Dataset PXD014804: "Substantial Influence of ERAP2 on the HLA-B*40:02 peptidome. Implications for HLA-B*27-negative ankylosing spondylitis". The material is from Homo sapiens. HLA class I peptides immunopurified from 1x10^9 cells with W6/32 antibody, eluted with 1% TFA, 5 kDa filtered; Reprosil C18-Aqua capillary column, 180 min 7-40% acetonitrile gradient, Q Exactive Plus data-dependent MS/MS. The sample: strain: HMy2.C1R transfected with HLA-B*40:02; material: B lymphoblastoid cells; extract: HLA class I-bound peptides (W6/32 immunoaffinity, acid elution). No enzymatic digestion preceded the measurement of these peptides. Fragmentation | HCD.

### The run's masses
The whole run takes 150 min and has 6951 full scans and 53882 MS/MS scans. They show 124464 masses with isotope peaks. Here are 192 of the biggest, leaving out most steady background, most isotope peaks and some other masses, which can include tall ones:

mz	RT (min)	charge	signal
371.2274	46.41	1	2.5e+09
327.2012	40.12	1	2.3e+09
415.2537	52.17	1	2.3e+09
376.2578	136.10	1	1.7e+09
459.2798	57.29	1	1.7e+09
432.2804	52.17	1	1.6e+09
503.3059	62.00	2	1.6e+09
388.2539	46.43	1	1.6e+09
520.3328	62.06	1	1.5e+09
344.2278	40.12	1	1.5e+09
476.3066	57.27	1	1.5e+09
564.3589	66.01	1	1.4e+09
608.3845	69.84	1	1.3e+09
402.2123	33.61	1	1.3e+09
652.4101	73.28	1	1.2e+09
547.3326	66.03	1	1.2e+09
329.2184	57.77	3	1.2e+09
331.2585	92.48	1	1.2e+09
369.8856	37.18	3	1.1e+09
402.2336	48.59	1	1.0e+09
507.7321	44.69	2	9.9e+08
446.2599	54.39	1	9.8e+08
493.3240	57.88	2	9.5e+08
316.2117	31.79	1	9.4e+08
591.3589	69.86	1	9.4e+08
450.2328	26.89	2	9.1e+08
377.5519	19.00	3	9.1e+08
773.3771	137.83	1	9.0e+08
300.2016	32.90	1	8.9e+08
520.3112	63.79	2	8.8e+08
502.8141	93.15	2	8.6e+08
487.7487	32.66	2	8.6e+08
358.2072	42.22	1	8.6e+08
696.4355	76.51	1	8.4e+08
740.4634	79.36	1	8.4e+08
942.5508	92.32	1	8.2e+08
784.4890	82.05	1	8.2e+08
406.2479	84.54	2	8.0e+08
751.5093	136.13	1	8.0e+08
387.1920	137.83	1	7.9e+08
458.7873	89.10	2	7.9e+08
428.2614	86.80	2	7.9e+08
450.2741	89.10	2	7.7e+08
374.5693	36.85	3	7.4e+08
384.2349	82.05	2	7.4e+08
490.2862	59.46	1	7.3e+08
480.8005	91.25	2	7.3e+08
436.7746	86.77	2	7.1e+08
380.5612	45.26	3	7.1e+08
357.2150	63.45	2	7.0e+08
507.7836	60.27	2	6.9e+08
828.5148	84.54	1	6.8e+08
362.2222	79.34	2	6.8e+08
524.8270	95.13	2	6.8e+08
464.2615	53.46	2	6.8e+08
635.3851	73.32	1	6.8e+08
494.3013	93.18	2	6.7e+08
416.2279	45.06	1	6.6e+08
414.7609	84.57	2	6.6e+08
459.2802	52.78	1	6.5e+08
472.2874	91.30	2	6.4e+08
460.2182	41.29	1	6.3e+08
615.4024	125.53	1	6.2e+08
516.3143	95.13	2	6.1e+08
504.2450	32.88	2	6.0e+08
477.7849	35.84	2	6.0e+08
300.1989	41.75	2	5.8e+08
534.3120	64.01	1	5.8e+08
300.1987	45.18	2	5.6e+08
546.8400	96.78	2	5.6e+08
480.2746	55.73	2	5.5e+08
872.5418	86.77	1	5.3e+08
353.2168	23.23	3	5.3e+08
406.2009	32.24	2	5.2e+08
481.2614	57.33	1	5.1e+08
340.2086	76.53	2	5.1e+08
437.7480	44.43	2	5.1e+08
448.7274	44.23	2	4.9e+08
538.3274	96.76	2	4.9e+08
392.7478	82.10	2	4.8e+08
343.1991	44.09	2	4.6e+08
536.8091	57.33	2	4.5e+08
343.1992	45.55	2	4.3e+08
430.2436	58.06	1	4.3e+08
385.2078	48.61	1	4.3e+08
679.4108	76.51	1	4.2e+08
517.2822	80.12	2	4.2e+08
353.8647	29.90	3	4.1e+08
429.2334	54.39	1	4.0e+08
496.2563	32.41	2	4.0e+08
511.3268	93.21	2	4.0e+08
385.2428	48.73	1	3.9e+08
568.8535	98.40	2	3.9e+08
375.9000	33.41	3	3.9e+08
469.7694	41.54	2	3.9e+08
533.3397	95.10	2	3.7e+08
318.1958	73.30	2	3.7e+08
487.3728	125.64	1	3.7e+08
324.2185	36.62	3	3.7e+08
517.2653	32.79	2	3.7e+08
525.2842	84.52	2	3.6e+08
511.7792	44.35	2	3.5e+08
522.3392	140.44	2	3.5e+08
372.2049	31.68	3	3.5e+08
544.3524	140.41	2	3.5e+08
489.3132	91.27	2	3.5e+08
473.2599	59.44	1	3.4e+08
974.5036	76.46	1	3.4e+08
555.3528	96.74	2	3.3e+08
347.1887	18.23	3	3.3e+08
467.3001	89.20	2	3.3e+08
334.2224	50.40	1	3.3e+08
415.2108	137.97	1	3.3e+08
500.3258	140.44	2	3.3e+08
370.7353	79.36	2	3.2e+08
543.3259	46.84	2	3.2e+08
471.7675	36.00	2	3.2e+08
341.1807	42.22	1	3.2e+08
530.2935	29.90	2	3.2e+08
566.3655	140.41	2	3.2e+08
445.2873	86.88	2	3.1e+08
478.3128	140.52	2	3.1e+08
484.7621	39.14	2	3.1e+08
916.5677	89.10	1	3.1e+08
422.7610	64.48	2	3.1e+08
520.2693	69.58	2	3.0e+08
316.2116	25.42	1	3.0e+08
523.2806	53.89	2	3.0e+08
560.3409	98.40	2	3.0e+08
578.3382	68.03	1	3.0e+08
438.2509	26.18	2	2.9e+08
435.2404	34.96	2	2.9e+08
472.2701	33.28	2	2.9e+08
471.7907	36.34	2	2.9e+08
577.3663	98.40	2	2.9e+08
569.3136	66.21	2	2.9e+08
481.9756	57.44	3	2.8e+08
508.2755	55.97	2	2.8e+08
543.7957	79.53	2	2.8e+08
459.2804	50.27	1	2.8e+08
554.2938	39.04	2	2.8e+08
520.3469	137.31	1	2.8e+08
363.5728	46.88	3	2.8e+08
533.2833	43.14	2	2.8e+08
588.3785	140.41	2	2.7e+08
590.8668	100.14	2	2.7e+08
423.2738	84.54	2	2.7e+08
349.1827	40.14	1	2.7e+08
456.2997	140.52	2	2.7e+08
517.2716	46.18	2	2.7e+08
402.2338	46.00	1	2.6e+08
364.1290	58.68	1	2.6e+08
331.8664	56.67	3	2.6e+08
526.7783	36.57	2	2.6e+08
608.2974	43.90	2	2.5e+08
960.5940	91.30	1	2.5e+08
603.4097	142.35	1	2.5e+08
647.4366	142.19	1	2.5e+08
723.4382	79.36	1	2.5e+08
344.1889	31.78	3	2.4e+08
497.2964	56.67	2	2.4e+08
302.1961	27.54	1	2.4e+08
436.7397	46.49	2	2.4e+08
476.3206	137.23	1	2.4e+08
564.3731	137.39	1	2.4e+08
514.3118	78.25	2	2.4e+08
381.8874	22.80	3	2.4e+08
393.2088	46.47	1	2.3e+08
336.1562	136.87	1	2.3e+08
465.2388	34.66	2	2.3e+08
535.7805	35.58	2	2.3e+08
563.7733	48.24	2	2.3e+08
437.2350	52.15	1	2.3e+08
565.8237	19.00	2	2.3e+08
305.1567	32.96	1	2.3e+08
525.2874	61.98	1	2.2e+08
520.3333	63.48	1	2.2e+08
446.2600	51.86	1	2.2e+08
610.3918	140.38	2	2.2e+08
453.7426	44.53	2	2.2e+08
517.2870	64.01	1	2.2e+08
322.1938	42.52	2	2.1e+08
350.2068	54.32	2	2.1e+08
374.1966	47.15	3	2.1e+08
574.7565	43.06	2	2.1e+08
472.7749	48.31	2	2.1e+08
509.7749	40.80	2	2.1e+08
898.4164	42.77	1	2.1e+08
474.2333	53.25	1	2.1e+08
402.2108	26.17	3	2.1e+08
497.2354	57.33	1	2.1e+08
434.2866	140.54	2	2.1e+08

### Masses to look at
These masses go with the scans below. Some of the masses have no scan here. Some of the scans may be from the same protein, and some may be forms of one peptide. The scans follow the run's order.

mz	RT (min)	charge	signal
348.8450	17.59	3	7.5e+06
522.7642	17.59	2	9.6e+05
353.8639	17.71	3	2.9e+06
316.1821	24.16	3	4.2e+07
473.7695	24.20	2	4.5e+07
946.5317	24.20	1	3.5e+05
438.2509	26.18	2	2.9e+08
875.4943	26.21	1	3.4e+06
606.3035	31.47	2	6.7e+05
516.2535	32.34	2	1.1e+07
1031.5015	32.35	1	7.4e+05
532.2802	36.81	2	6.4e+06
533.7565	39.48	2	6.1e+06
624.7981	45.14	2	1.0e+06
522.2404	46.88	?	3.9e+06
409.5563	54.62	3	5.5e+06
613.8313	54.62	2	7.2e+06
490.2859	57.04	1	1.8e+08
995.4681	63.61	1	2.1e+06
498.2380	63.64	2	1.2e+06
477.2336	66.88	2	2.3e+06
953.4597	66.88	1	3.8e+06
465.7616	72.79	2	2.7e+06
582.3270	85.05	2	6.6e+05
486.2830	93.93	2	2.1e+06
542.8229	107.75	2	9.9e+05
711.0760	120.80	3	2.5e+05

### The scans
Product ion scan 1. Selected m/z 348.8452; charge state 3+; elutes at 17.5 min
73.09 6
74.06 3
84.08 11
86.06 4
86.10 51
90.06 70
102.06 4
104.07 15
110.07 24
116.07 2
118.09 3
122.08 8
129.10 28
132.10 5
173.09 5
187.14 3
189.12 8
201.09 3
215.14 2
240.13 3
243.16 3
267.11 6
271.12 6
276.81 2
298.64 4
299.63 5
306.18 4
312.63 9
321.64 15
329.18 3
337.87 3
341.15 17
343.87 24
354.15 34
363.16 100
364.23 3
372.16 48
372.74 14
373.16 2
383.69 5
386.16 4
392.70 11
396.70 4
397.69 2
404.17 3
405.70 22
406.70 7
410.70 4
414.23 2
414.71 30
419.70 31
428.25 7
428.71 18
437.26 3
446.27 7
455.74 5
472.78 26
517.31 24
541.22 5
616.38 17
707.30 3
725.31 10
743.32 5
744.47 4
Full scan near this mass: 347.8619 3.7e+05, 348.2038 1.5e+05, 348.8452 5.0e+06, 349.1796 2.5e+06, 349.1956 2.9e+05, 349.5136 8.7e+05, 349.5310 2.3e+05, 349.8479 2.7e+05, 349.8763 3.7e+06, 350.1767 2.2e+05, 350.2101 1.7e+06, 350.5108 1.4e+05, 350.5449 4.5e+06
Peptide candidates:
- HEHHTTIVA: 0.99
Fragment ions:
73.09 6 unknown
74.06 3 T immonium
84.08 11 unknown
86.06 4 unknown
86.10 51 L/I immonium
90.06 70 y1
102.06 4 E immonium
104.07 15 unknown
110.07 24 H immonium
116.07 2 unknown
118.09 3 unknown
122.08 8 unknown
129.10 28 unknown
132.10 5 unknown
173.09 5 unknown
187.14 3 TI-CO internal
189.12 8 y2
201.09 3 unknown
215.14 2 TI internal
240.13 3 unknown
243.16 3 unknown
267.11 6 b2
271.12 6 b4++
276.81 2 unknown
298.64 4 unknown
299.63 5 unknown
306.18 4 unknown
312.63 9 b5-H2O++
321.64 15 b5++
329.18 3 unknown
337.87 3 unknown
341.15 17 unknown
343.87 24 unknown
354.15 34 unknown
363.16 100 b6-H2O++
364.23 3 unknown
372.16 48 b6++
372.74 14 unknown
373.16 2 unknown
383.69 5 unknown
386.16 4 b3-H2O
392.70 11 unknown
396.70 4 unknown
397.69 2 unknown
404.17 3 b3
405.70 22 unknown
406.70 7 unknown
410.70 4 unknown
414.23 2 unknown
414.71 30 unknown
419.70 31 b7-H2O++
428.25 7 unknown
428.71 18 b7++
437.26 3 unknown
446.27 7 unknown
455.74 5 unknown
472.78 26 unknown
517.31 24 unknown
541.22 5 b4
616.38 17 unknown
707.30 3 unknown
725.31 10 b6-H2O
743.32 5 b6
744.47 4 unknown

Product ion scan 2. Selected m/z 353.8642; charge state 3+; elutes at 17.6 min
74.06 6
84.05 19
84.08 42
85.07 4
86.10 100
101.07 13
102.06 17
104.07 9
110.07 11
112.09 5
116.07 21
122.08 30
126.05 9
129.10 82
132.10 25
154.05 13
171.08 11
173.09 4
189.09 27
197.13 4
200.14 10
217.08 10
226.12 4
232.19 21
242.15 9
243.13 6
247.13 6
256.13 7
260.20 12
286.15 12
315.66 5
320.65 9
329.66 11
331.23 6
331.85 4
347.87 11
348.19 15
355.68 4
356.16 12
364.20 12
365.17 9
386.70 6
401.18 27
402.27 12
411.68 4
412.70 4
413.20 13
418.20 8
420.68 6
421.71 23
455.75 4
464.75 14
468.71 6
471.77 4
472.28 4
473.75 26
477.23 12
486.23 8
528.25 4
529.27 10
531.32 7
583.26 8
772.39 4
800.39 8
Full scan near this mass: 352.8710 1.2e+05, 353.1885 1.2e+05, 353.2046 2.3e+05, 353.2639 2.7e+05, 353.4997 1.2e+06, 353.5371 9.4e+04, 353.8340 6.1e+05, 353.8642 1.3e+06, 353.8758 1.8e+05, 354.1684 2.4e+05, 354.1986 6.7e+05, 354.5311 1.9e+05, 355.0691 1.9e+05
Peptide candidates:
- REDKEAAKL: 0.99
Fragment ions:
74.06 6 unknown
84.05 19 E-H2O immonium
84.08 42 K-NH3 immonium
85.07 4 unknown
86.10 100 L/I immonium
101.07 13 unknown
102.06 17 E immonium
104.07 9 unknown
110.07 11 unknown
112.09 5 R-NH3 immonium
116.07 21 unknown
122.08 30 unknown
126.05 9 unknown
129.10 82 unknown
132.10 25 y1
154.05 13 unknown
171.08 11 unknown
173.09 4 unknown
189.09 27 unknown
197.13 4 unknown
200.14 10 unknown
217.08 10 unknown
226.12 4 unknown
232.19 21 unknown
242.15 9 unknown
243.13 6 unknown
247.13 6 unknown
256.13 7 b4-H2O++
260.20 12 y2
286.15 12 b2
315.66 5 unknown
320.65 9 b5-H2O++
329.66 11 b5++
331.23 6 y3
331.85 4 unknown
347.87 11 unknown
348.19 15 precursor-NH3+++
355.68 4 unknown
356.16 12 unknown
364.20 12 unknown
365.17 9 unknown
386.70 6 unknown
401.18 27 b3
402.27 12 y4
411.68 4 unknown
412.70 4 unknown
413.20 13 unknown
418.20 8 unknown
420.68 6 unknown
421.71 23 unknown
455.75 4 unknown
464.75 14 b8++
468.71 6 unknown
471.77 4 unknown
472.28 4 unknown
473.75 26 unknown
477.23 12 unknown
486.23 8 unknown
528.25 4 unknown
529.27 10 b4
531.32 7 y5
583.26 8 unknown
772.39 4 unknown
800.39 8 b7

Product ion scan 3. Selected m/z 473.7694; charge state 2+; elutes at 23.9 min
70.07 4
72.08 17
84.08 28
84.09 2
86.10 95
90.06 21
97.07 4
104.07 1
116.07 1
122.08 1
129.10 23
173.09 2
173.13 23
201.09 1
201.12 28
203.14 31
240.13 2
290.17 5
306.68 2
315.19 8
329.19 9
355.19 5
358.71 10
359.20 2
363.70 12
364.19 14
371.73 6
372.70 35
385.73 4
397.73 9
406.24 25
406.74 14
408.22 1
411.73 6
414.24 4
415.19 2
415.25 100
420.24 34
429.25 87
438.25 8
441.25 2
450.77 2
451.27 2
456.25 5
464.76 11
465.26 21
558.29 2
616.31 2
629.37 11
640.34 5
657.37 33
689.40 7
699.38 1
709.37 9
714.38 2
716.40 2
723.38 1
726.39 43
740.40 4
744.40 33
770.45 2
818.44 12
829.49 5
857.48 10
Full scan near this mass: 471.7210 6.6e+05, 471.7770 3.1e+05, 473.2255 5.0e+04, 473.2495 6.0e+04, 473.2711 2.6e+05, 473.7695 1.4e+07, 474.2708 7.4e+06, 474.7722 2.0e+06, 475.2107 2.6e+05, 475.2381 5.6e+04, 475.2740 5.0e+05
Peptide candidates:
- KERSGVSLA: 0.99
Fragment ions:
70.07 4 unknown
72.08 17 V immonium
84.08 28 K-NH3 immonium
84.09 2 unknown
86.10 95 L/I immonium
90.06 21 y1
97.07 4 unknown
104.07 1 unknown
116.07 1 unknown
122.08 1 unknown
129.10 23 unknown
173.09 2 unknown
173.13 23 SL-CO internal
201.09 1 unknown
201.12 28 SL internal
203.14 31 y2
240.13 2 b2-H2O
290.17 5 y3
306.68 2 unknown
315.19 8 unknown
329.19 9 b6++
355.19 5 unknown
358.71 10 unknown
359.20 2 unknown
363.70 12 b7-H2O++
364.19 14 b7-NH3++
371.73 6 unknown
372.70 35 b7++
385.73 4 unknown
397.73 9 unknown
406.24 25 unknown
406.74 14 unknown
408.22 1 unknown
411.73 6 unknown
414.24 4 b3
415.19 2 unknown
415.25 100 unknown
420.24 34 b8-H2O++
429.25 87 b8++
438.25 8 unknown
441.25 2 unknown
450.77 2 unknown
451.27 2 unknown
456.25 5 unknown
464.76 11 precursor-H2O++
465.26 21 precursor-NH3++
558.29 2 b5
616.31 2 unknown
629.37 11 a6
640.34 5 b6-NH3
657.37 33 b6
689.40 7 y7
699.38 1 unknown
709.37 9 unknown
714.38 2 unknown
716.40 2 a7
723.38 1 unknown
726.39 43 b7-H2O
740.40 4 unknown
744.40 33 b7
770.45 2 unknown
818.44 12 y8
829.49 5 a8
857.48 10 b8

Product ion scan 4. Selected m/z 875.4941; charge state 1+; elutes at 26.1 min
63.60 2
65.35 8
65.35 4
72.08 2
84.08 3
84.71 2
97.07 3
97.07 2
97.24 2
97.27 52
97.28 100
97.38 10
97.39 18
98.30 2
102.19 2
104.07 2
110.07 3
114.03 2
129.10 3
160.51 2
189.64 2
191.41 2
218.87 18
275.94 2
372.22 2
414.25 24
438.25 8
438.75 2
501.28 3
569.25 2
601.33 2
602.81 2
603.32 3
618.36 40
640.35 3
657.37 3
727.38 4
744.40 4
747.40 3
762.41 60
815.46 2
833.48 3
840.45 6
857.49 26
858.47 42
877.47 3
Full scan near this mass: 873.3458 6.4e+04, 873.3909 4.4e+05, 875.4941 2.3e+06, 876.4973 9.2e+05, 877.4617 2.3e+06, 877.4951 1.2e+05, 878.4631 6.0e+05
Against scan 3, the neutral mass is about 71.04 Da lighter. Recurring here: that scan's b3, b6 and b7. Moved by the same mass: scan 3's y7 to 618.36 (y6 here), y8 to 747.40 (y7 here).
Peptide candidates:
- KERSGVSL: 0.99
Fragment ions:
63.60 2 unknown
65.35 8 unknown
65.35 4 unknown
72.08 2 V immonium
84.08 3 K-NH3 immonium
84.71 2 unknown
97.07 3 unknown
97.07 2 unknown
97.24 2 unknown
97.27 52 unknown
97.28 100 unknown
97.38 10 unknown
97.39 18 unknown
98.30 2 unknown
102.19 2 unknown
104.07 2 unknown
110.07 3 unknown
114.03 2 unknown
129.10 3 unknown
160.51 2 unknown
189.64 2 unknown
191.41 2 unknown
218.87 18 unknown
275.94 2 unknown
372.22 2 unknown
414.25 24 b3
438.25 8 unknown
438.75 2 unknown
501.28 3 b4
569.25 2 unknown
601.33 2 y6-NH3
602.81 2 unknown
603.32 3 unknown
618.36 40 y6
640.35 3 b6-NH3
657.37 3 b6
727.38 4 b7-NH3
744.40 4 b7
747.40 3 y7
762.41 60 unknown
815.46 2 unknown
833.48 3 unknown
840.45 6 unknown
857.49 26 precursor-H2O
858.47 42 precursor-NH3
877.47 3 unknown

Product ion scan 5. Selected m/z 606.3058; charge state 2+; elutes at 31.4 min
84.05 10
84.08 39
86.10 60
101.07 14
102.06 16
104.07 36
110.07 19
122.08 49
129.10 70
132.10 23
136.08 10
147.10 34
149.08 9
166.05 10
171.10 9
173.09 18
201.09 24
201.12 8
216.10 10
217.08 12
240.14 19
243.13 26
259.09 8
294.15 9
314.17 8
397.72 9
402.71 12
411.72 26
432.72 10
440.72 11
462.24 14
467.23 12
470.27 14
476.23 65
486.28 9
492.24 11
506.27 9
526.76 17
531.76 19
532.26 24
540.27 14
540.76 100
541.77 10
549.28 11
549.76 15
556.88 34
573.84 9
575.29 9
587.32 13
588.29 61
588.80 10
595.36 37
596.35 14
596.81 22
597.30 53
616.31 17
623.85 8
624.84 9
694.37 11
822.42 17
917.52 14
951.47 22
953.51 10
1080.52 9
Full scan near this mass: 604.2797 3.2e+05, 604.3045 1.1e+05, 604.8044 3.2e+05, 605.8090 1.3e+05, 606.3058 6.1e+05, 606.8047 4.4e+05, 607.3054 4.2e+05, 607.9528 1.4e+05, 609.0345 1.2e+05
Peptide candidates:
- AELRHSQEEL: 0.99
Fragment ions:
84.05 10 E-H2O immonium
84.08 39 unknown
86.10 60 L/I immonium
101.07 14 Q immonium
102.06 16 E immonium
104.07 36 unknown
110.07 19 H immonium
122.08 49 unknown
129.10 70 unknown
132.10 23 y1
136.08 10 unknown
147.10 34 unknown
149.08 9 unknown
166.05 10 unknown
171.10 9 unknown
173.09 18 a2
201.09 24 b2
201.12 8 unknown
216.10 10 SQ internal
217.08 12 unknown
240.14 19 unknown
243.13 26 y2-H2O
259.09 8 EE internal
294.15 9 unknown
314.17 8 b3
397.72 9 unknown
402.71 12 b7-H2O++
411.72 26 b7++
432.72 10 unknown
440.72 11 y7-H2O++
462.24 14 unknown
467.23 12 b8-H2O++
470.27 14 b4
476.23 65 b8++
486.28 9 unknown
492.24 11 unknown
506.27 9 y8++
526.76 17 unknown
531.76 19 b9-H2O++
532.26 24 b9-H2O++ iso1
540.27 14 unknown
540.76 100 b9++
541.77 10 unknown
549.28 11 unknown
549.76 15 unknown
556.88 34 unknown
573.84 9 unknown
575.29 9 unknown
587.32 13 unknown
588.29 61 unknown
588.80 10 unknown
595.36 37 unknown
596.35 14 unknown
596.81 22 unknown
597.30 53 precursor-H2O++
616.31 17 unknown
623.85 8 unknown
624.84 9 unknown
694.37 11 b6
822.42 17 b7
917.52 14 unknown
951.47 22 b8
953.51 10 unknown
1080.52 9 b9

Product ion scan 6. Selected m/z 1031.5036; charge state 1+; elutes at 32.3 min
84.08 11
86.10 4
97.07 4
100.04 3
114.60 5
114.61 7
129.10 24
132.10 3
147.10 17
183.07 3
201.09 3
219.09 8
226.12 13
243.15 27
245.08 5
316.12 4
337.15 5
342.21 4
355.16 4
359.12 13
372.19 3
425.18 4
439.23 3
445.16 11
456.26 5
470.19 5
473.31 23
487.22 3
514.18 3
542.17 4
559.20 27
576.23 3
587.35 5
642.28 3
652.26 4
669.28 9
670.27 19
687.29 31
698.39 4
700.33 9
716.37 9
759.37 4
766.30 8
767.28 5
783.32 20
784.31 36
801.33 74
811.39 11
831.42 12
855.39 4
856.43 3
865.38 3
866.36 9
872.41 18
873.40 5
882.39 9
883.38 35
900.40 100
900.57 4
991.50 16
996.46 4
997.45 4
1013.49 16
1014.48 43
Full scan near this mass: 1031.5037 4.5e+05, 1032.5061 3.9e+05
Peptide candidates:
- AEDENKNVL: 0.99
Fragment ions:
84.08 11 K-NH3 immonium
86.10 4 L/I immonium
97.07 4 unknown
100.04 3 unknown
114.60 5 unknown
114.61 7 unknown
129.10 24 unknown
132.10 3 y1
147.10 17 unknown
183.07 3 unknown
201.09 3 b2
219.09 8 unknown
226.12 13 unknown
243.15 27 NK internal
245.08 5 ED internal
316.12 4 b3
337.15 5 unknown
342.21 4 KNV internal
355.16 4 unknown
359.12 13 DEN internal
372.19 3 ENK internal
425.18 4 unknown
439.23 3 unknown
445.16 11 b4
456.26 5 NKNV internal
470.19 5 unknown
473.31 23 y4
487.22 3 DENK internal
514.18 3 unknown
542.17 4 b5-NH3
559.20 27 b5
576.23 3 unknown
587.35 5 y5
642.28 3 unknown
652.26 4 unknown
669.28 9 b6-H2O
670.27 19 b6-NH3
687.29 31 b6
698.39 4 y6-H2O
700.33 9 unknown
716.37 9 unknown
759.37 4 unknown
766.30 8 unknown
767.28 5 unknown
783.32 20 b7-H2O
784.31 36 b7-NH3
801.33 74 b7
811.39 11 unknown
831.42 12 y7
855.39 4 unknown
856.43 3 unknown
865.38 3 unknown
866.36 9 unknown
872.41 18 a8
873.40 5 unknown
882.39 9 b8-H2O
883.38 35 b8-NH3
900.40 100 b8
900.57 4 unknown
991.50 16 unknown
996.46 4 unknown
997.45 4 unknown
1013.49 16 precursor-H2O
1014.48 43 precursor-NH3

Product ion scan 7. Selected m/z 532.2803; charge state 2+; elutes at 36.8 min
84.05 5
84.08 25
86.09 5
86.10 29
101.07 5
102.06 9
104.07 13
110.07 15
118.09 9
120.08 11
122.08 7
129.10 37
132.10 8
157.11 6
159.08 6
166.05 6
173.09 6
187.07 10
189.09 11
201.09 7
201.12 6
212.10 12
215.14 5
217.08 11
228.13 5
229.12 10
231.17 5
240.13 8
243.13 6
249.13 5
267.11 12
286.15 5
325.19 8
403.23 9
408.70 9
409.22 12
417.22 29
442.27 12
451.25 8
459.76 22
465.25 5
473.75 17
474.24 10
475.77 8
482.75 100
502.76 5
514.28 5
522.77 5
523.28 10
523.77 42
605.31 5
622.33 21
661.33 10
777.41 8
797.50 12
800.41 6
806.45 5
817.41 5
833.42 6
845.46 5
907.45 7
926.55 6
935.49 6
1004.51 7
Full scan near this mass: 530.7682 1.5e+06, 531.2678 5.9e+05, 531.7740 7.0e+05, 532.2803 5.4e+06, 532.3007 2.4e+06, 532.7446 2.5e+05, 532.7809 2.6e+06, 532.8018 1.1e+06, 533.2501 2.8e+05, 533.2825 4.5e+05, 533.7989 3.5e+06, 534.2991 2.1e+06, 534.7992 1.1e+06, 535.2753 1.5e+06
Peptide candidates:
- REFVEREV: 0.95
Fragment ions:
84.05 5 unknown
84.08 25 unknown
86.09 5 unknown
86.10 29 unknown
101.07 5 unknown
102.06 9 unknown
104.07 13 unknown
110.07 15 unknown
118.09 9 y1
120.08 11 F immonium
122.08 7 unknown
129.10 37 unknown
132.10 8 unknown
157.11 6 unknown
159.08 6 unknown
166.05 6 unknown
173.09 6 unknown
187.07 10 unknown
189.09 11 unknown
201.09 7 unknown
201.12 6 unknown
212.10 12 unknown
215.14 5 unknown
217.08 11 unknown
228.13 5 unknown
229.12 10 y2-H2O
231.17 5 unknown
240.13 8 unknown
243.13 6 unknown
249.13 5 unknown
267.11 12 unknown
286.15 5 b2
325.19 8 unknown
403.23 9 y3
408.70 9 unknown
409.22 12 b6++
417.22 29 unknown
442.27 12 unknown
451.25 8 unknown
459.76 22 unknown
465.25 5 unknown
473.75 17 unknown
474.24 10 unknown
475.77 8 unknown
482.75 100 unknown
502.76 5 unknown
514.28 5 unknown
522.77 5 unknown
523.28 10 unknown
523.77 42 precursor-NH3++
605.31 5 unknown
622.33 21 unknown
661.33 10 b5
777.41 8 unknown
797.50 12 unknown
800.41 6 b6-NH3
806.45 5 unknown
817.41 5 unknown
833.42 6 unknown
845.46 5 unknown
907.45 7 y7
926.55 6 unknown
935.49 6 unknown
1004.51 7 unknown
Another precursor seems to contribute: KELNHPNIV (2+), giving y2 231.17, y4 442.27, b5 622.33, y7 806.45, b7 833.42, y8 935.49

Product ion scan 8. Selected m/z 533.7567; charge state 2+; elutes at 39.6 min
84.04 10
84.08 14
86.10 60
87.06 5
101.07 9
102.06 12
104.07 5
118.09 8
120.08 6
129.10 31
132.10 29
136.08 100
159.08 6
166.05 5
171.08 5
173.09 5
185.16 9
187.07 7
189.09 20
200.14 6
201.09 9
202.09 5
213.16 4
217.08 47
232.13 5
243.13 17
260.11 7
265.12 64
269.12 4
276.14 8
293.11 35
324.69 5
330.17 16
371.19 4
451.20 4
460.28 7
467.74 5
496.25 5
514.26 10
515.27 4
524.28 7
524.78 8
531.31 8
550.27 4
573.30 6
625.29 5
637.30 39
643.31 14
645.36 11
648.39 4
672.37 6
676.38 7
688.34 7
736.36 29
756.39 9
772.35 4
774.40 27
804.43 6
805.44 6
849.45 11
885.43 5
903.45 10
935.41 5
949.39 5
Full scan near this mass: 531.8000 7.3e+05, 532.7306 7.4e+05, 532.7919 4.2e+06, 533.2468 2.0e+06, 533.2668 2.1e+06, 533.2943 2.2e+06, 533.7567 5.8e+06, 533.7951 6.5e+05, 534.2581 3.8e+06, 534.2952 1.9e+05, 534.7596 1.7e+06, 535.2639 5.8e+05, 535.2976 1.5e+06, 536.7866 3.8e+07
Peptide candidates:
- YEENAKAEL: 0.99
Fragment ions:
84.04 10 E-H2O immonium
84.08 14 K-NH3 immonium
86.10 60 L/I immonium
87.06 5 N immonium
101.07 9 unknown
102.06 12 E immonium
104.07 5 unknown
118.09 8 unknown
120.08 6 unknown
129.10 31 unknown
132.10 29 y1
136.08 100 Y immonium
159.08 6 unknown
166.05 5 unknown
171.08 5 unknown
173.09 5 AE-CO internal
185.16 9 unknown
187.07 7 unknown
189.09 20 unknown
200.14 6 AK internal
201.09 9 AE internal
202.09 5 unknown
213.16 4 unknown
217.08 47 unknown
232.13 5 unknown
243.13 17 y2-H2O
260.11 7 unknown
265.12 64 a2
269.12 4 unknown
276.14 8 unknown
293.11 35 b2
324.69 5 unknown
330.17 16 unknown
371.19 4 unknown
451.20 4 unknown
460.28 7 y4
467.74 5 unknown
496.25 5 unknown
514.26 10 unknown
515.27 4 unknown
524.28 7 unknown
524.78 8 unknown
531.31 8 y5
550.27 4 unknown
573.30 6 unknown
625.29 5 unknown
637.30 39 unknown
643.31 14 unknown
645.36 11 y6
648.39 4 unknown
672.37 6 unknown
676.38 7 unknown
688.34 7 unknown
736.36 29 unknown
756.39 9 y7-H2O
772.35 4 unknown
774.40 27 y7
804.43 6 unknown
805.44 6 unknown
849.45 11 unknown
885.43 5 y8-H2O
903.45 10 y8
935.41 5 b8
949.39 5 unknown

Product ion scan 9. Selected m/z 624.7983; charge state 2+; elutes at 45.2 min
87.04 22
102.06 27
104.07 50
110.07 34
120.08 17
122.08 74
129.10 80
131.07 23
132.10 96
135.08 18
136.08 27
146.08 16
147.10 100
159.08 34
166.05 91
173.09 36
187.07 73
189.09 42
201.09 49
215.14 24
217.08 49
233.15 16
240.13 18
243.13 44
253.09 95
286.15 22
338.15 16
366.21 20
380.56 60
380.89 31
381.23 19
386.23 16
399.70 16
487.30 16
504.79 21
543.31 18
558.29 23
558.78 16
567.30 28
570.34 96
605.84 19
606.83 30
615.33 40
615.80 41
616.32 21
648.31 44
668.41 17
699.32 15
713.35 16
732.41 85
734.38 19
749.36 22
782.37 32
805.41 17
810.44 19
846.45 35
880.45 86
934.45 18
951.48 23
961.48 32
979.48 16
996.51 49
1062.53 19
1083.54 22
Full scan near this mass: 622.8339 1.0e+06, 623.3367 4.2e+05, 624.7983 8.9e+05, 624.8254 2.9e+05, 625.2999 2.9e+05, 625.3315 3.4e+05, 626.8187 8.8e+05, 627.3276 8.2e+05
Peptide candidates:
- GETDNPRLLSM(+15.99): 0.99
Fragment ions:
87.04 22 unknown
102.06 27 E immonium
104.07 50 unknown
110.07 34 unknown
120.08 17 unknown
122.08 74 unknown
129.10 80 unknown
131.07 23 unknown
132.10 96 unknown
135.08 18 unknown
136.08 27 unknown
146.08 16 unknown
147.10 100 unknown
159.08 34 a2
166.05 91 y1
173.09 36 unknown
187.07 73 b2
189.09 42 y2-CH4SO
201.09 49 unknown
215.14 24 unknown
217.08 49 unknown
233.15 16 unknown
240.13 18 unknown
243.13 44 unknown
253.09 95 y2
286.15 22 unknown
338.15 16 unknown
366.21 20 unknown
380.56 60 unknown
380.89 31 unknown
381.23 19 unknown
386.23 16 unknown
399.70 16 unknown
487.30 16 unknown
504.79 21 unknown
543.31 18 unknown
558.29 23 unknown
558.78 16 unknown
567.30 28 unknown
570.34 96 unknown
605.84 19 unknown
606.83 30 unknown
615.33 40 unknown
615.80 41 unknown
616.32 21 unknown
648.31 44 unknown
668.41 17 y6-CH4SO
699.32 15 unknown
713.35 16 unknown
732.41 85 y6
734.38 19 unknown
749.36 22 unknown
782.37 32 unknown
805.41 17 unknown
810.44 19 unknown
846.45 35 y7
880.45 86 unknown
934.45 18 unknown
951.48 23 unknown
961.48 32 y8
979.48 16 b9-NH3
996.51 49 b9
1062.53 19 y9
1083.54 22 b10

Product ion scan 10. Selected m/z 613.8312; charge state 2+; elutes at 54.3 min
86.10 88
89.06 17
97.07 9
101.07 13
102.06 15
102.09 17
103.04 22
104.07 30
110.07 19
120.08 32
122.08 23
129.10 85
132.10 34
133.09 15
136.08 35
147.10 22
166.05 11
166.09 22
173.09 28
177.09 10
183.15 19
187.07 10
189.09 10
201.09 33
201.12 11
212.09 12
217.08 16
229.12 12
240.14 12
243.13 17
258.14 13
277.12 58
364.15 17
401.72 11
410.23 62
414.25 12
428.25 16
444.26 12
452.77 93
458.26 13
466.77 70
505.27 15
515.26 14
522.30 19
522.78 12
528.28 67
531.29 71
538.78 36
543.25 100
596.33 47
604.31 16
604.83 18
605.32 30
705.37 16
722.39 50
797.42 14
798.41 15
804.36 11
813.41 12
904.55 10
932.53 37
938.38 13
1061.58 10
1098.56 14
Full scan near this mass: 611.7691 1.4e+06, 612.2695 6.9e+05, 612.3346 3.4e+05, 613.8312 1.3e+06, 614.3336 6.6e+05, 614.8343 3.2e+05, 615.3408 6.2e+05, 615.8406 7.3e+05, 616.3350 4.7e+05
Peptide candidates:
- KERPPNPIEF: 0.99
Fragment ions:
86.10 88 L/I immonium
89.06 17 unknown
97.07 9 unknown
101.07 13 unknown
102.06 15 E immonium
102.09 17 unknown
103.04 22 unknown
104.07 30 unknown
110.07 19 unknown
120.08 32 F immonium
122.08 23 unknown
129.10 85 unknown
132.10 34 unknown
133.09 15 unknown
136.08 35 unknown
147.10 22 unknown
166.05 11 unknown
166.09 22 y1
173.09 28 unknown
177.09 10 unknown
183.15 19 unknown
187.07 10 unknown
189.09 10 unknown
201.09 33 unknown
201.12 11 unknown
212.09 12 unknown
217.08 16 unknown
229.12 12 unknown
240.14 12 b2-H2O
243.13 17 unknown
258.14 13 b2
277.12 58 y2-H2O
364.15 17 unknown
401.72 11 b7-NH3++
410.23 62 b7++
414.25 12 b3
428.25 16 unknown
444.26 12 unknown
452.77 93 unknown
458.26 13 b8-NH3++
466.77 70 b8++
505.27 15 y4
515.26 14 unknown
522.30 19 unknown
522.78 12 b9-NH3++
528.28 67 unknown
531.29 71 b9++
538.78 36 unknown
543.25 100 unknown
596.33 47 unknown
604.31 16 unknown
604.83 18 precursor-H2O++
605.32 30 precursor-NH3++
705.37 16 b6-NH3
722.39 50 b6
797.42 14 unknown
798.41 15 unknown
804.36 11 unknown
813.41 12 y7
904.55 10 unknown
932.53 37 b8
938.38 13 unknown
1061.58 10 b9
1098.56 14 y9

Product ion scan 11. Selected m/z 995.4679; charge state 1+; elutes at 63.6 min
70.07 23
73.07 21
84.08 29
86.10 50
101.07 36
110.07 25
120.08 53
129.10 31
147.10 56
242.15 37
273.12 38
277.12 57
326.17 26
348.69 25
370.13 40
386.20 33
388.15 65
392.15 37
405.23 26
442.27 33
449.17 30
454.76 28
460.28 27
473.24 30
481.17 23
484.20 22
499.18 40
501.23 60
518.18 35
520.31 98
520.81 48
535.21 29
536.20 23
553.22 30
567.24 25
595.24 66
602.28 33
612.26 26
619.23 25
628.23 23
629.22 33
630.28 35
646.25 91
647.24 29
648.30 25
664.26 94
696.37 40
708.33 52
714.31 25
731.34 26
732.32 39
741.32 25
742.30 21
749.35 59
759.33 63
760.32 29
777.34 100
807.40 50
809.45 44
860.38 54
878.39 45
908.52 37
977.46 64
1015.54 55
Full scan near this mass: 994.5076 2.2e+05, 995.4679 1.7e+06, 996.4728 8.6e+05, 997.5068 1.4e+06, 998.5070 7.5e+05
Peptide candidates:
- FEDGSQLTV: 0.99
Fragment ions:
70.07 23 unknown
73.07 21 unknown
84.08 29 unknown
86.10 50 L/I immonium
101.07 36 Q immonium
110.07 25 unknown
120.08 53 F immonium
129.10 31 unknown
147.10 56 unknown
242.15 37 unknown
273.12 38 GSQ internal
277.12 57 b2
326.17 26 unknown
348.69 25 unknown
370.13 40 unknown
386.20 33 GSQL internal
388.15 65 DGSQ internal
392.15 37 b3
405.23 26 unknown
442.27 33 y4-H2O
449.17 30 b4
454.76 28 unknown
460.28 27 y4
473.24 30 unknown
481.17 23 unknown
484.20 22 unknown
499.18 40 unknown
501.23 60 unknown
518.18 35 b5-H2O
520.31 98 unknown
520.81 48 unknown
535.21 29 unknown
536.20 23 b5
553.22 30 unknown
567.24 25 unknown
595.24 66 unknown
602.28 33 unknown
612.26 26 unknown
619.23 25 unknown
628.23 23 unknown
629.22 33 unknown
630.28 35 unknown
646.25 91 b6-H2O
647.24 29 unknown
648.30 25 unknown
664.26 94 b6
696.37 40 unknown
708.33 52 unknown
714.31 25 unknown
731.34 26 unknown
732.32 39 unknown
741.32 25 unknown
742.30 21 unknown
749.35 59 a7
759.33 63 b7-H2O
760.32 29 b7-NH3
777.34 100 b7
807.40 50 unknown
809.45 44 unknown
860.38 54 b8-H2O
878.39 45 b8
908.52 37 unknown
977.46 64 precursor-H2O
1015.54 55 unknown

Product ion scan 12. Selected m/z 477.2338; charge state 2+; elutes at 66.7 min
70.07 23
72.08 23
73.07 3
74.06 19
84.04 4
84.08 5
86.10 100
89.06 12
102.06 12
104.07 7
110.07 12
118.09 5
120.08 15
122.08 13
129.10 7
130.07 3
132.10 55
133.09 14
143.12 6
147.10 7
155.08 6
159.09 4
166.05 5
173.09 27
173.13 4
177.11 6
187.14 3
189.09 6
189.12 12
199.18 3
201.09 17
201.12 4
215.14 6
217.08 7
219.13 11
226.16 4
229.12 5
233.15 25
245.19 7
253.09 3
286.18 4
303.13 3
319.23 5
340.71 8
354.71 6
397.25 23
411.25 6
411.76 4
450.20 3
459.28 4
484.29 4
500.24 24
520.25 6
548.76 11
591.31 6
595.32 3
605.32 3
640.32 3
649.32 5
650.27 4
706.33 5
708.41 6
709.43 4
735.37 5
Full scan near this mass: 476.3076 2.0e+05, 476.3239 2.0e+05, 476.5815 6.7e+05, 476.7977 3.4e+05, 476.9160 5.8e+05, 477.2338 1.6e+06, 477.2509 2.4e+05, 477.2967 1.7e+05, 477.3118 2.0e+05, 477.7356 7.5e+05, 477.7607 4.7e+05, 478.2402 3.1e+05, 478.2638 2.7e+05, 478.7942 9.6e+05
Peptide candidates:
- AESTNFATL: 0.95
Fragment ions:
70.07 23 unknown
72.08 23 unknown
73.07 3 unknown
74.06 19 T immonium
84.04 4 E-H2O immonium
84.08 5 unknown
86.10 100 L/I immonium
89.06 12 unknown
102.06 12 E immonium
104.07 7 unknown
110.07 12 unknown
118.09 5 unknown
120.08 15 F immonium
122.08 13 unknown
129.10 7 unknown
130.07 3 unknown
132.10 55 y1
133.09 14 unknown
143.12 6 unknown
147.10 7 unknown
155.08 6 unknown
159.09 4 unknown
166.05 5 unknown
173.09 27 a2
173.13 4 unknown
177.11 6 unknown
187.14 3 unknown
189.09 6 unknown
189.12 12 unknown
199.18 3 unknown
201.09 17 b2
201.12 4 unknown
215.14 6 y2-H2O
217.08 7 unknown
219.13 11 unknown
226.16 4 unknown
229.12 5 unknown
233.15 25 y2
245.19 7 unknown
253.09 3 unknown
286.18 4 y3-H2O
303.13 3 STN internal
319.23 5 unknown
340.71 8 unknown
354.71 6 unknown
397.25 23 unknown
411.25 6 unknown
411.76 4 unknown
450.20 3 STNF internal
459.28 4 unknown
484.29 4 unknown
500.24 24 unknown
520.25 6 unknown
548.76 11 unknown
591.31 6 unknown
595.32 3 unknown
605.32 3 unknown
640.32 3 unknown
649.32 5 y6-NH3
650.27 4 b6
706.33 5 unknown
708.41 6 unknown
709.43 4 unknown
735.37 5 y7-H2O

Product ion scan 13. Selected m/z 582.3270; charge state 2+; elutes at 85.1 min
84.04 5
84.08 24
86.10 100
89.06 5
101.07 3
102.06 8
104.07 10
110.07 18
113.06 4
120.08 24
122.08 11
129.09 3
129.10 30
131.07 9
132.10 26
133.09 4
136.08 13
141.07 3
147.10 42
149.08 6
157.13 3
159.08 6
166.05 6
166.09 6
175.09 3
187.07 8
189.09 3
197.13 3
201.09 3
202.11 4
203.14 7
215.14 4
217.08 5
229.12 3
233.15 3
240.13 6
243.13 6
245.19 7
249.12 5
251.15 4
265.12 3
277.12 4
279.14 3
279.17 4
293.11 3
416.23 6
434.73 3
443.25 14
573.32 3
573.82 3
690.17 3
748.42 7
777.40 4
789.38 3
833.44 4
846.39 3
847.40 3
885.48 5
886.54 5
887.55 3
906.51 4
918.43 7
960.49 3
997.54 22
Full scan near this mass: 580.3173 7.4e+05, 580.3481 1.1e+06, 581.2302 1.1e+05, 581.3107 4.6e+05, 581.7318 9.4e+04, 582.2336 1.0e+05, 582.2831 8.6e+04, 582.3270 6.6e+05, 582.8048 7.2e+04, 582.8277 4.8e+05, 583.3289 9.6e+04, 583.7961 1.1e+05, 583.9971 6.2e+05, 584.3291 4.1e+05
Peptide candidates:
- KETYLIHLF: 0.99
Fragment ions:
84.04 5 E-H2O immonium
84.08 24 K-NH3 immonium
86.10 100 L/I immonium
89.06 5 unknown
101.07 3 unknown
102.06 8 E immonium
104.07 10 unknown
110.07 18 H immonium
113.06 4 unknown
120.08 24 F immonium
122.08 11 unknown
129.09 3 unknown
129.10 30 unknown
131.07 9 unknown
132.10 26 unknown
133.09 4 unknown
136.08 13 Y immonium
141.07 3 unknown
147.10 42 unknown
149.08 6 unknown
157.13 3 unknown
159.08 6 unknown
166.05 6 unknown
166.09 6 y1
175.09 3 unknown
187.07 8 unknown
189.09 3 unknown
197.13 3 unknown
201.09 3 unknown
202.11 4 unknown
203.14 7 unknown
215.14 4 unknown
217.08 5 unknown
229.12 3 unknown
233.15 3 unknown
240.13 6 b2-H2O
243.13 6 unknown
245.19 7 unknown
249.12 5 unknown
251.15 4 unknown
265.12 3 unknown
277.12 4 unknown
279.14 3 unknown
279.17 4 y2
293.11 3 unknown
416.23 6 y3
434.73 3 b7-NH3++
443.25 14 b7++
573.32 3 precursor-H2O++
573.82 3 precursor-NH3++
690.17 3 unknown
748.42 7 b6
777.40 4 unknown
789.38 3 unknown
833.44 4 unknown
846.39 3 unknown
847.40 3 unknown
885.48 5 b7
886.54 5 unknown
887.55 3 unknown
906.51 4 y7
918.43 7 unknown
960.49 3 unknown
997.54 22 unknown

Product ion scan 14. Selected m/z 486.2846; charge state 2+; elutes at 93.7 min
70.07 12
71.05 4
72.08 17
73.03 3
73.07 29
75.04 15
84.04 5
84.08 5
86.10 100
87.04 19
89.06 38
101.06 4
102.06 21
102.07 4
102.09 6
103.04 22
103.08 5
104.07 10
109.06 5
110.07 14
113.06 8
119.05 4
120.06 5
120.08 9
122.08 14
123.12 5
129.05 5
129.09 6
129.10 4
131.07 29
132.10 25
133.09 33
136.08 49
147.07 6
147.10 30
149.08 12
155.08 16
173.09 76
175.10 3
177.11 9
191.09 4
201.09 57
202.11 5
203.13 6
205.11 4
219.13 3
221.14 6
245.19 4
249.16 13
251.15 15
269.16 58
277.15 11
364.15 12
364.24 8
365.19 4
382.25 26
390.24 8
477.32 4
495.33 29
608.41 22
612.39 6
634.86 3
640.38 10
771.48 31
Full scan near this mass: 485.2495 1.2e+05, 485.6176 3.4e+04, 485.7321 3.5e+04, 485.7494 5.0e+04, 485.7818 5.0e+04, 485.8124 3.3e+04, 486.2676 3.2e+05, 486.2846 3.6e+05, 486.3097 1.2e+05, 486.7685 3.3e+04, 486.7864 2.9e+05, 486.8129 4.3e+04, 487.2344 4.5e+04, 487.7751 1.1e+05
Peptide candidates:
- AEYLILHL: 0.90
Fragment ions:
70.07 12 unknown
71.05 4 unknown
72.08 17 unknown
73.03 3 unknown
73.07 29 unknown
75.04 15 unknown
84.04 5 E-H2O immonium
84.08 5 unknown
86.10 100 L/I immonium
87.04 19 unknown
89.06 38 unknown
101.06 4 unknown
102.06 21 E immonium
102.07 4 unknown
102.09 6 unknown
103.04 22 unknown
103.08 5 unknown
104.07 10 unknown
109.06 5 unknown
110.07 14 H immonium
113.06 8 unknown
119.05 4 unknown
120.06 5 unknown
120.08 9 unknown
122.08 14 unknown
123.12 5 unknown
129.05 5 unknown
129.09 6 unknown
129.10 4 unknown
131.07 29 unknown
132.10 25 y1
133.09 33 unknown
136.08 49 Y immonium
147.07 6 unknown
147.10 30 unknown
149.08 12 unknown
155.08 16 unknown
173.09 76 a2
175.10 3 unknown
177.11 9 unknown
191.09 4 unknown
201.09 57 b2
202.11 5 unknown
203.13 6 unknown
205.11 4 unknown
219.13 3 unknown
221.14 6 unknown
245.19 4 unknown
249.16 13 YL-CO internal
251.15 15 y2-H2O
269.16 58 y2
277.15 11 YL internal
364.15 12 b3
364.24 8 y3-H2O
365.19 4 unknown
382.25 26 y3
390.24 8 YLI internal
477.32 4 y4-H2O
495.33 29 y4
608.41 22 y5
612.39 6 unknown
634.86 3 unknown
640.38 10 unknown
771.48 31 y6

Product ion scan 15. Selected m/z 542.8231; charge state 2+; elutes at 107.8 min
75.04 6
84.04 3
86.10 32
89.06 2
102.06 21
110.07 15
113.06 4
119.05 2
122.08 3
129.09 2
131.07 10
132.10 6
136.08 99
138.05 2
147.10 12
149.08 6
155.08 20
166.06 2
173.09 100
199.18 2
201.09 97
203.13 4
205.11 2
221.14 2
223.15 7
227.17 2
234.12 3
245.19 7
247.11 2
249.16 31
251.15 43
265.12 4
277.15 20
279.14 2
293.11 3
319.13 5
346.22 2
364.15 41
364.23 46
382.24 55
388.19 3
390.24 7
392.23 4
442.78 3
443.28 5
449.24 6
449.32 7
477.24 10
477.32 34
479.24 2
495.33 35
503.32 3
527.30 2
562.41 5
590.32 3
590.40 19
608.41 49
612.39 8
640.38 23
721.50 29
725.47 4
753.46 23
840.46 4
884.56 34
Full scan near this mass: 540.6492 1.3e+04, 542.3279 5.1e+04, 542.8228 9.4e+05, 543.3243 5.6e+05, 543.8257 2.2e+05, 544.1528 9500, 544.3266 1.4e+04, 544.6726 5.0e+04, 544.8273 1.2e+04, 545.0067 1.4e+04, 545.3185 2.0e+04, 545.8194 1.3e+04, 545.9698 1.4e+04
Compared with scan 14, this peptide measures about 113.08 Da heavier. Recurring here: scan 14's b2, b3 and y1. Moved by the same mass: that scan's y2 to 382.24 (y3 here), y3 to 495.33 (y4 here), y4 to 608.41 (y5 here), y5 to 721.50 (y6 here), y6 to 884.56 (y7 here).
Peptide candidates:
- AEYLILHLI: 0.99
Fragment ions:
75.04 6 unknown
84.04 3 E-H2O immonium
86.10 32 L/I immonium
89.06 2 unknown
102.06 21 E immonium
110.07 15 H immonium
113.06 4 unknown
119.05 2 unknown
122.08 3 unknown
129.09 2 unknown
131.07 10 unknown
132.10 6 y1
136.08 99 Y immonium
138.05 2 unknown
147.10 12 unknown
149.08 6 unknown
155.08 20 unknown
166.06 2 unknown
173.09 100 a2
199.18 2 unknown
201.09 97 b2
203.13 4 unknown
205.11 2 unknown
221.14 2 unknown
223.15 7 LH-CO internal
227.17 2 y2-H2O
234.12 3 unknown
245.19 7 y2
247.11 2 unknown
249.16 31 YL-CO internal
251.15 43 LH internal
265.12 4 EY-CO internal
277.15 20 YL internal
279.14 2 unknown
293.11 3 EY internal
319.13 5 unknown
346.22 2 unknown
364.15 41 b3
364.23 46 y3-H2O
382.24 55 y3
388.19 3 unknown
390.24 7 YLI internal
392.23 4 unknown
442.78 3 y7++
443.28 5 unknown
449.24 6 a4
449.32 7 unknown
477.24 10 b4
477.32 34 y4-H2O
479.24 2 unknown
495.33 35 y4
503.32 3 YLIL internal
527.30 2 unknown
562.41 5 unknown
590.32 3 b5
590.40 19 unknown
608.41 49 y5
612.39 8 unknown
640.38 23 unknown
721.50 29 y6
725.47 4 unknown
753.46 23 unknown
840.46 4 b7
884.56 34 y7

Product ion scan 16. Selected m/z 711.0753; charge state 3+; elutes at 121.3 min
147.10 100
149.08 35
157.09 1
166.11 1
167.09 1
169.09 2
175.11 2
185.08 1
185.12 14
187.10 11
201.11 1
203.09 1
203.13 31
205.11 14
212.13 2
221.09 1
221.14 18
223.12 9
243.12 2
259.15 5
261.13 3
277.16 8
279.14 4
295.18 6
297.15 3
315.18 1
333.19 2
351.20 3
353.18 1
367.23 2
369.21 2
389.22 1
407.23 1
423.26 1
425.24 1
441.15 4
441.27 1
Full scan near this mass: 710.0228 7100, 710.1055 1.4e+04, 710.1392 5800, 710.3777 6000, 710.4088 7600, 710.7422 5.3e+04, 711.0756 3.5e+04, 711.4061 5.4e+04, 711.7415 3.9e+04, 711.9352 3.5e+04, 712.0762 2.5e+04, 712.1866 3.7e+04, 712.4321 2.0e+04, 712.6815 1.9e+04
Peptide candidates: not identified

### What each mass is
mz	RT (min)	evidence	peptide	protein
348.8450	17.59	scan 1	HEHHTTIVA	CLK3
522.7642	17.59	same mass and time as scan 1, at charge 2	HEHHTTIVA	CLK3
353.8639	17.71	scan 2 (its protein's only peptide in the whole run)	REDKEAAKL	MMTAG2 (rests on one peptide)
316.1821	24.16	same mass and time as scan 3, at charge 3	KERSGVSLA	H1-4 (or a close relative)
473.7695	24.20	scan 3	KERSGVSLA	H1-4 (or a close relative)
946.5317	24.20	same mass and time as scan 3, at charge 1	KERSGVSLA	H1-4 (or a close relative)
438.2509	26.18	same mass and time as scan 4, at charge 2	KERSGVSL	H1-4 (or a close relative)
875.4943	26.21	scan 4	KERSGVSL	H1-4 (or a close relative)
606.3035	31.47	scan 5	AELRHSQEEL	EDC4
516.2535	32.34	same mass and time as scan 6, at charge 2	AEDENKNVL	ZBTB44
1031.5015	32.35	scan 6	AEDENKNVL	ZBTB44
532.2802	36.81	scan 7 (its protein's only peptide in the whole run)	REFVEREV	MRPL43 (rests on one peptide)
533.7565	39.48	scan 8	YEENAKAEL	BBS2
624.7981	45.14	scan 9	GETDNPRLLSM(+15.99)	REL
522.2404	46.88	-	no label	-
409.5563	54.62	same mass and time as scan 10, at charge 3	KERPPNPIEF	DPY30
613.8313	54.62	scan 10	KERPPNPIEF	DPY30
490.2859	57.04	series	likely a PEG-type polymer or detergent, in a series with steps of C2H4O	-
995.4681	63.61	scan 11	FEDGSQLTV	KDM4B
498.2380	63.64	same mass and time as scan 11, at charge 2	FEDGSQLTV	KDM4B
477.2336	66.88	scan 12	AESTNFATL	KDM4B
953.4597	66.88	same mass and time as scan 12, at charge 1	AESTNFATL	KDM4B
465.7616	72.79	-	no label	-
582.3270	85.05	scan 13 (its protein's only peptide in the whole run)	KETYLIHLF	LPCAT3 (rests on one peptide)
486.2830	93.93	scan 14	AEYLILHL	MCMBP
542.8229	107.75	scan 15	AEYLILHLI	MCMBP
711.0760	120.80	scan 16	no label	-

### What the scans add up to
- Scans 3 and 4: 2 peptides of Histone H1.4 (H1-4, P10412). These scans cover residues 52-60 of its 219 residues. Each could also come from a close relative.
- Scans 11 and 12: 2 peptides of Lysine-specific demethylase 4B (KDM4B, O94953). These scans cover residues 287-295 and 1010-1018 of its 1096 residues.
- Scans 14 and 15: 2 peptides of Mini-chromosome maintenance complex-binding protein (MCMBP, Q9BTE3). These scans cover residues 366-374 of its 642 residues.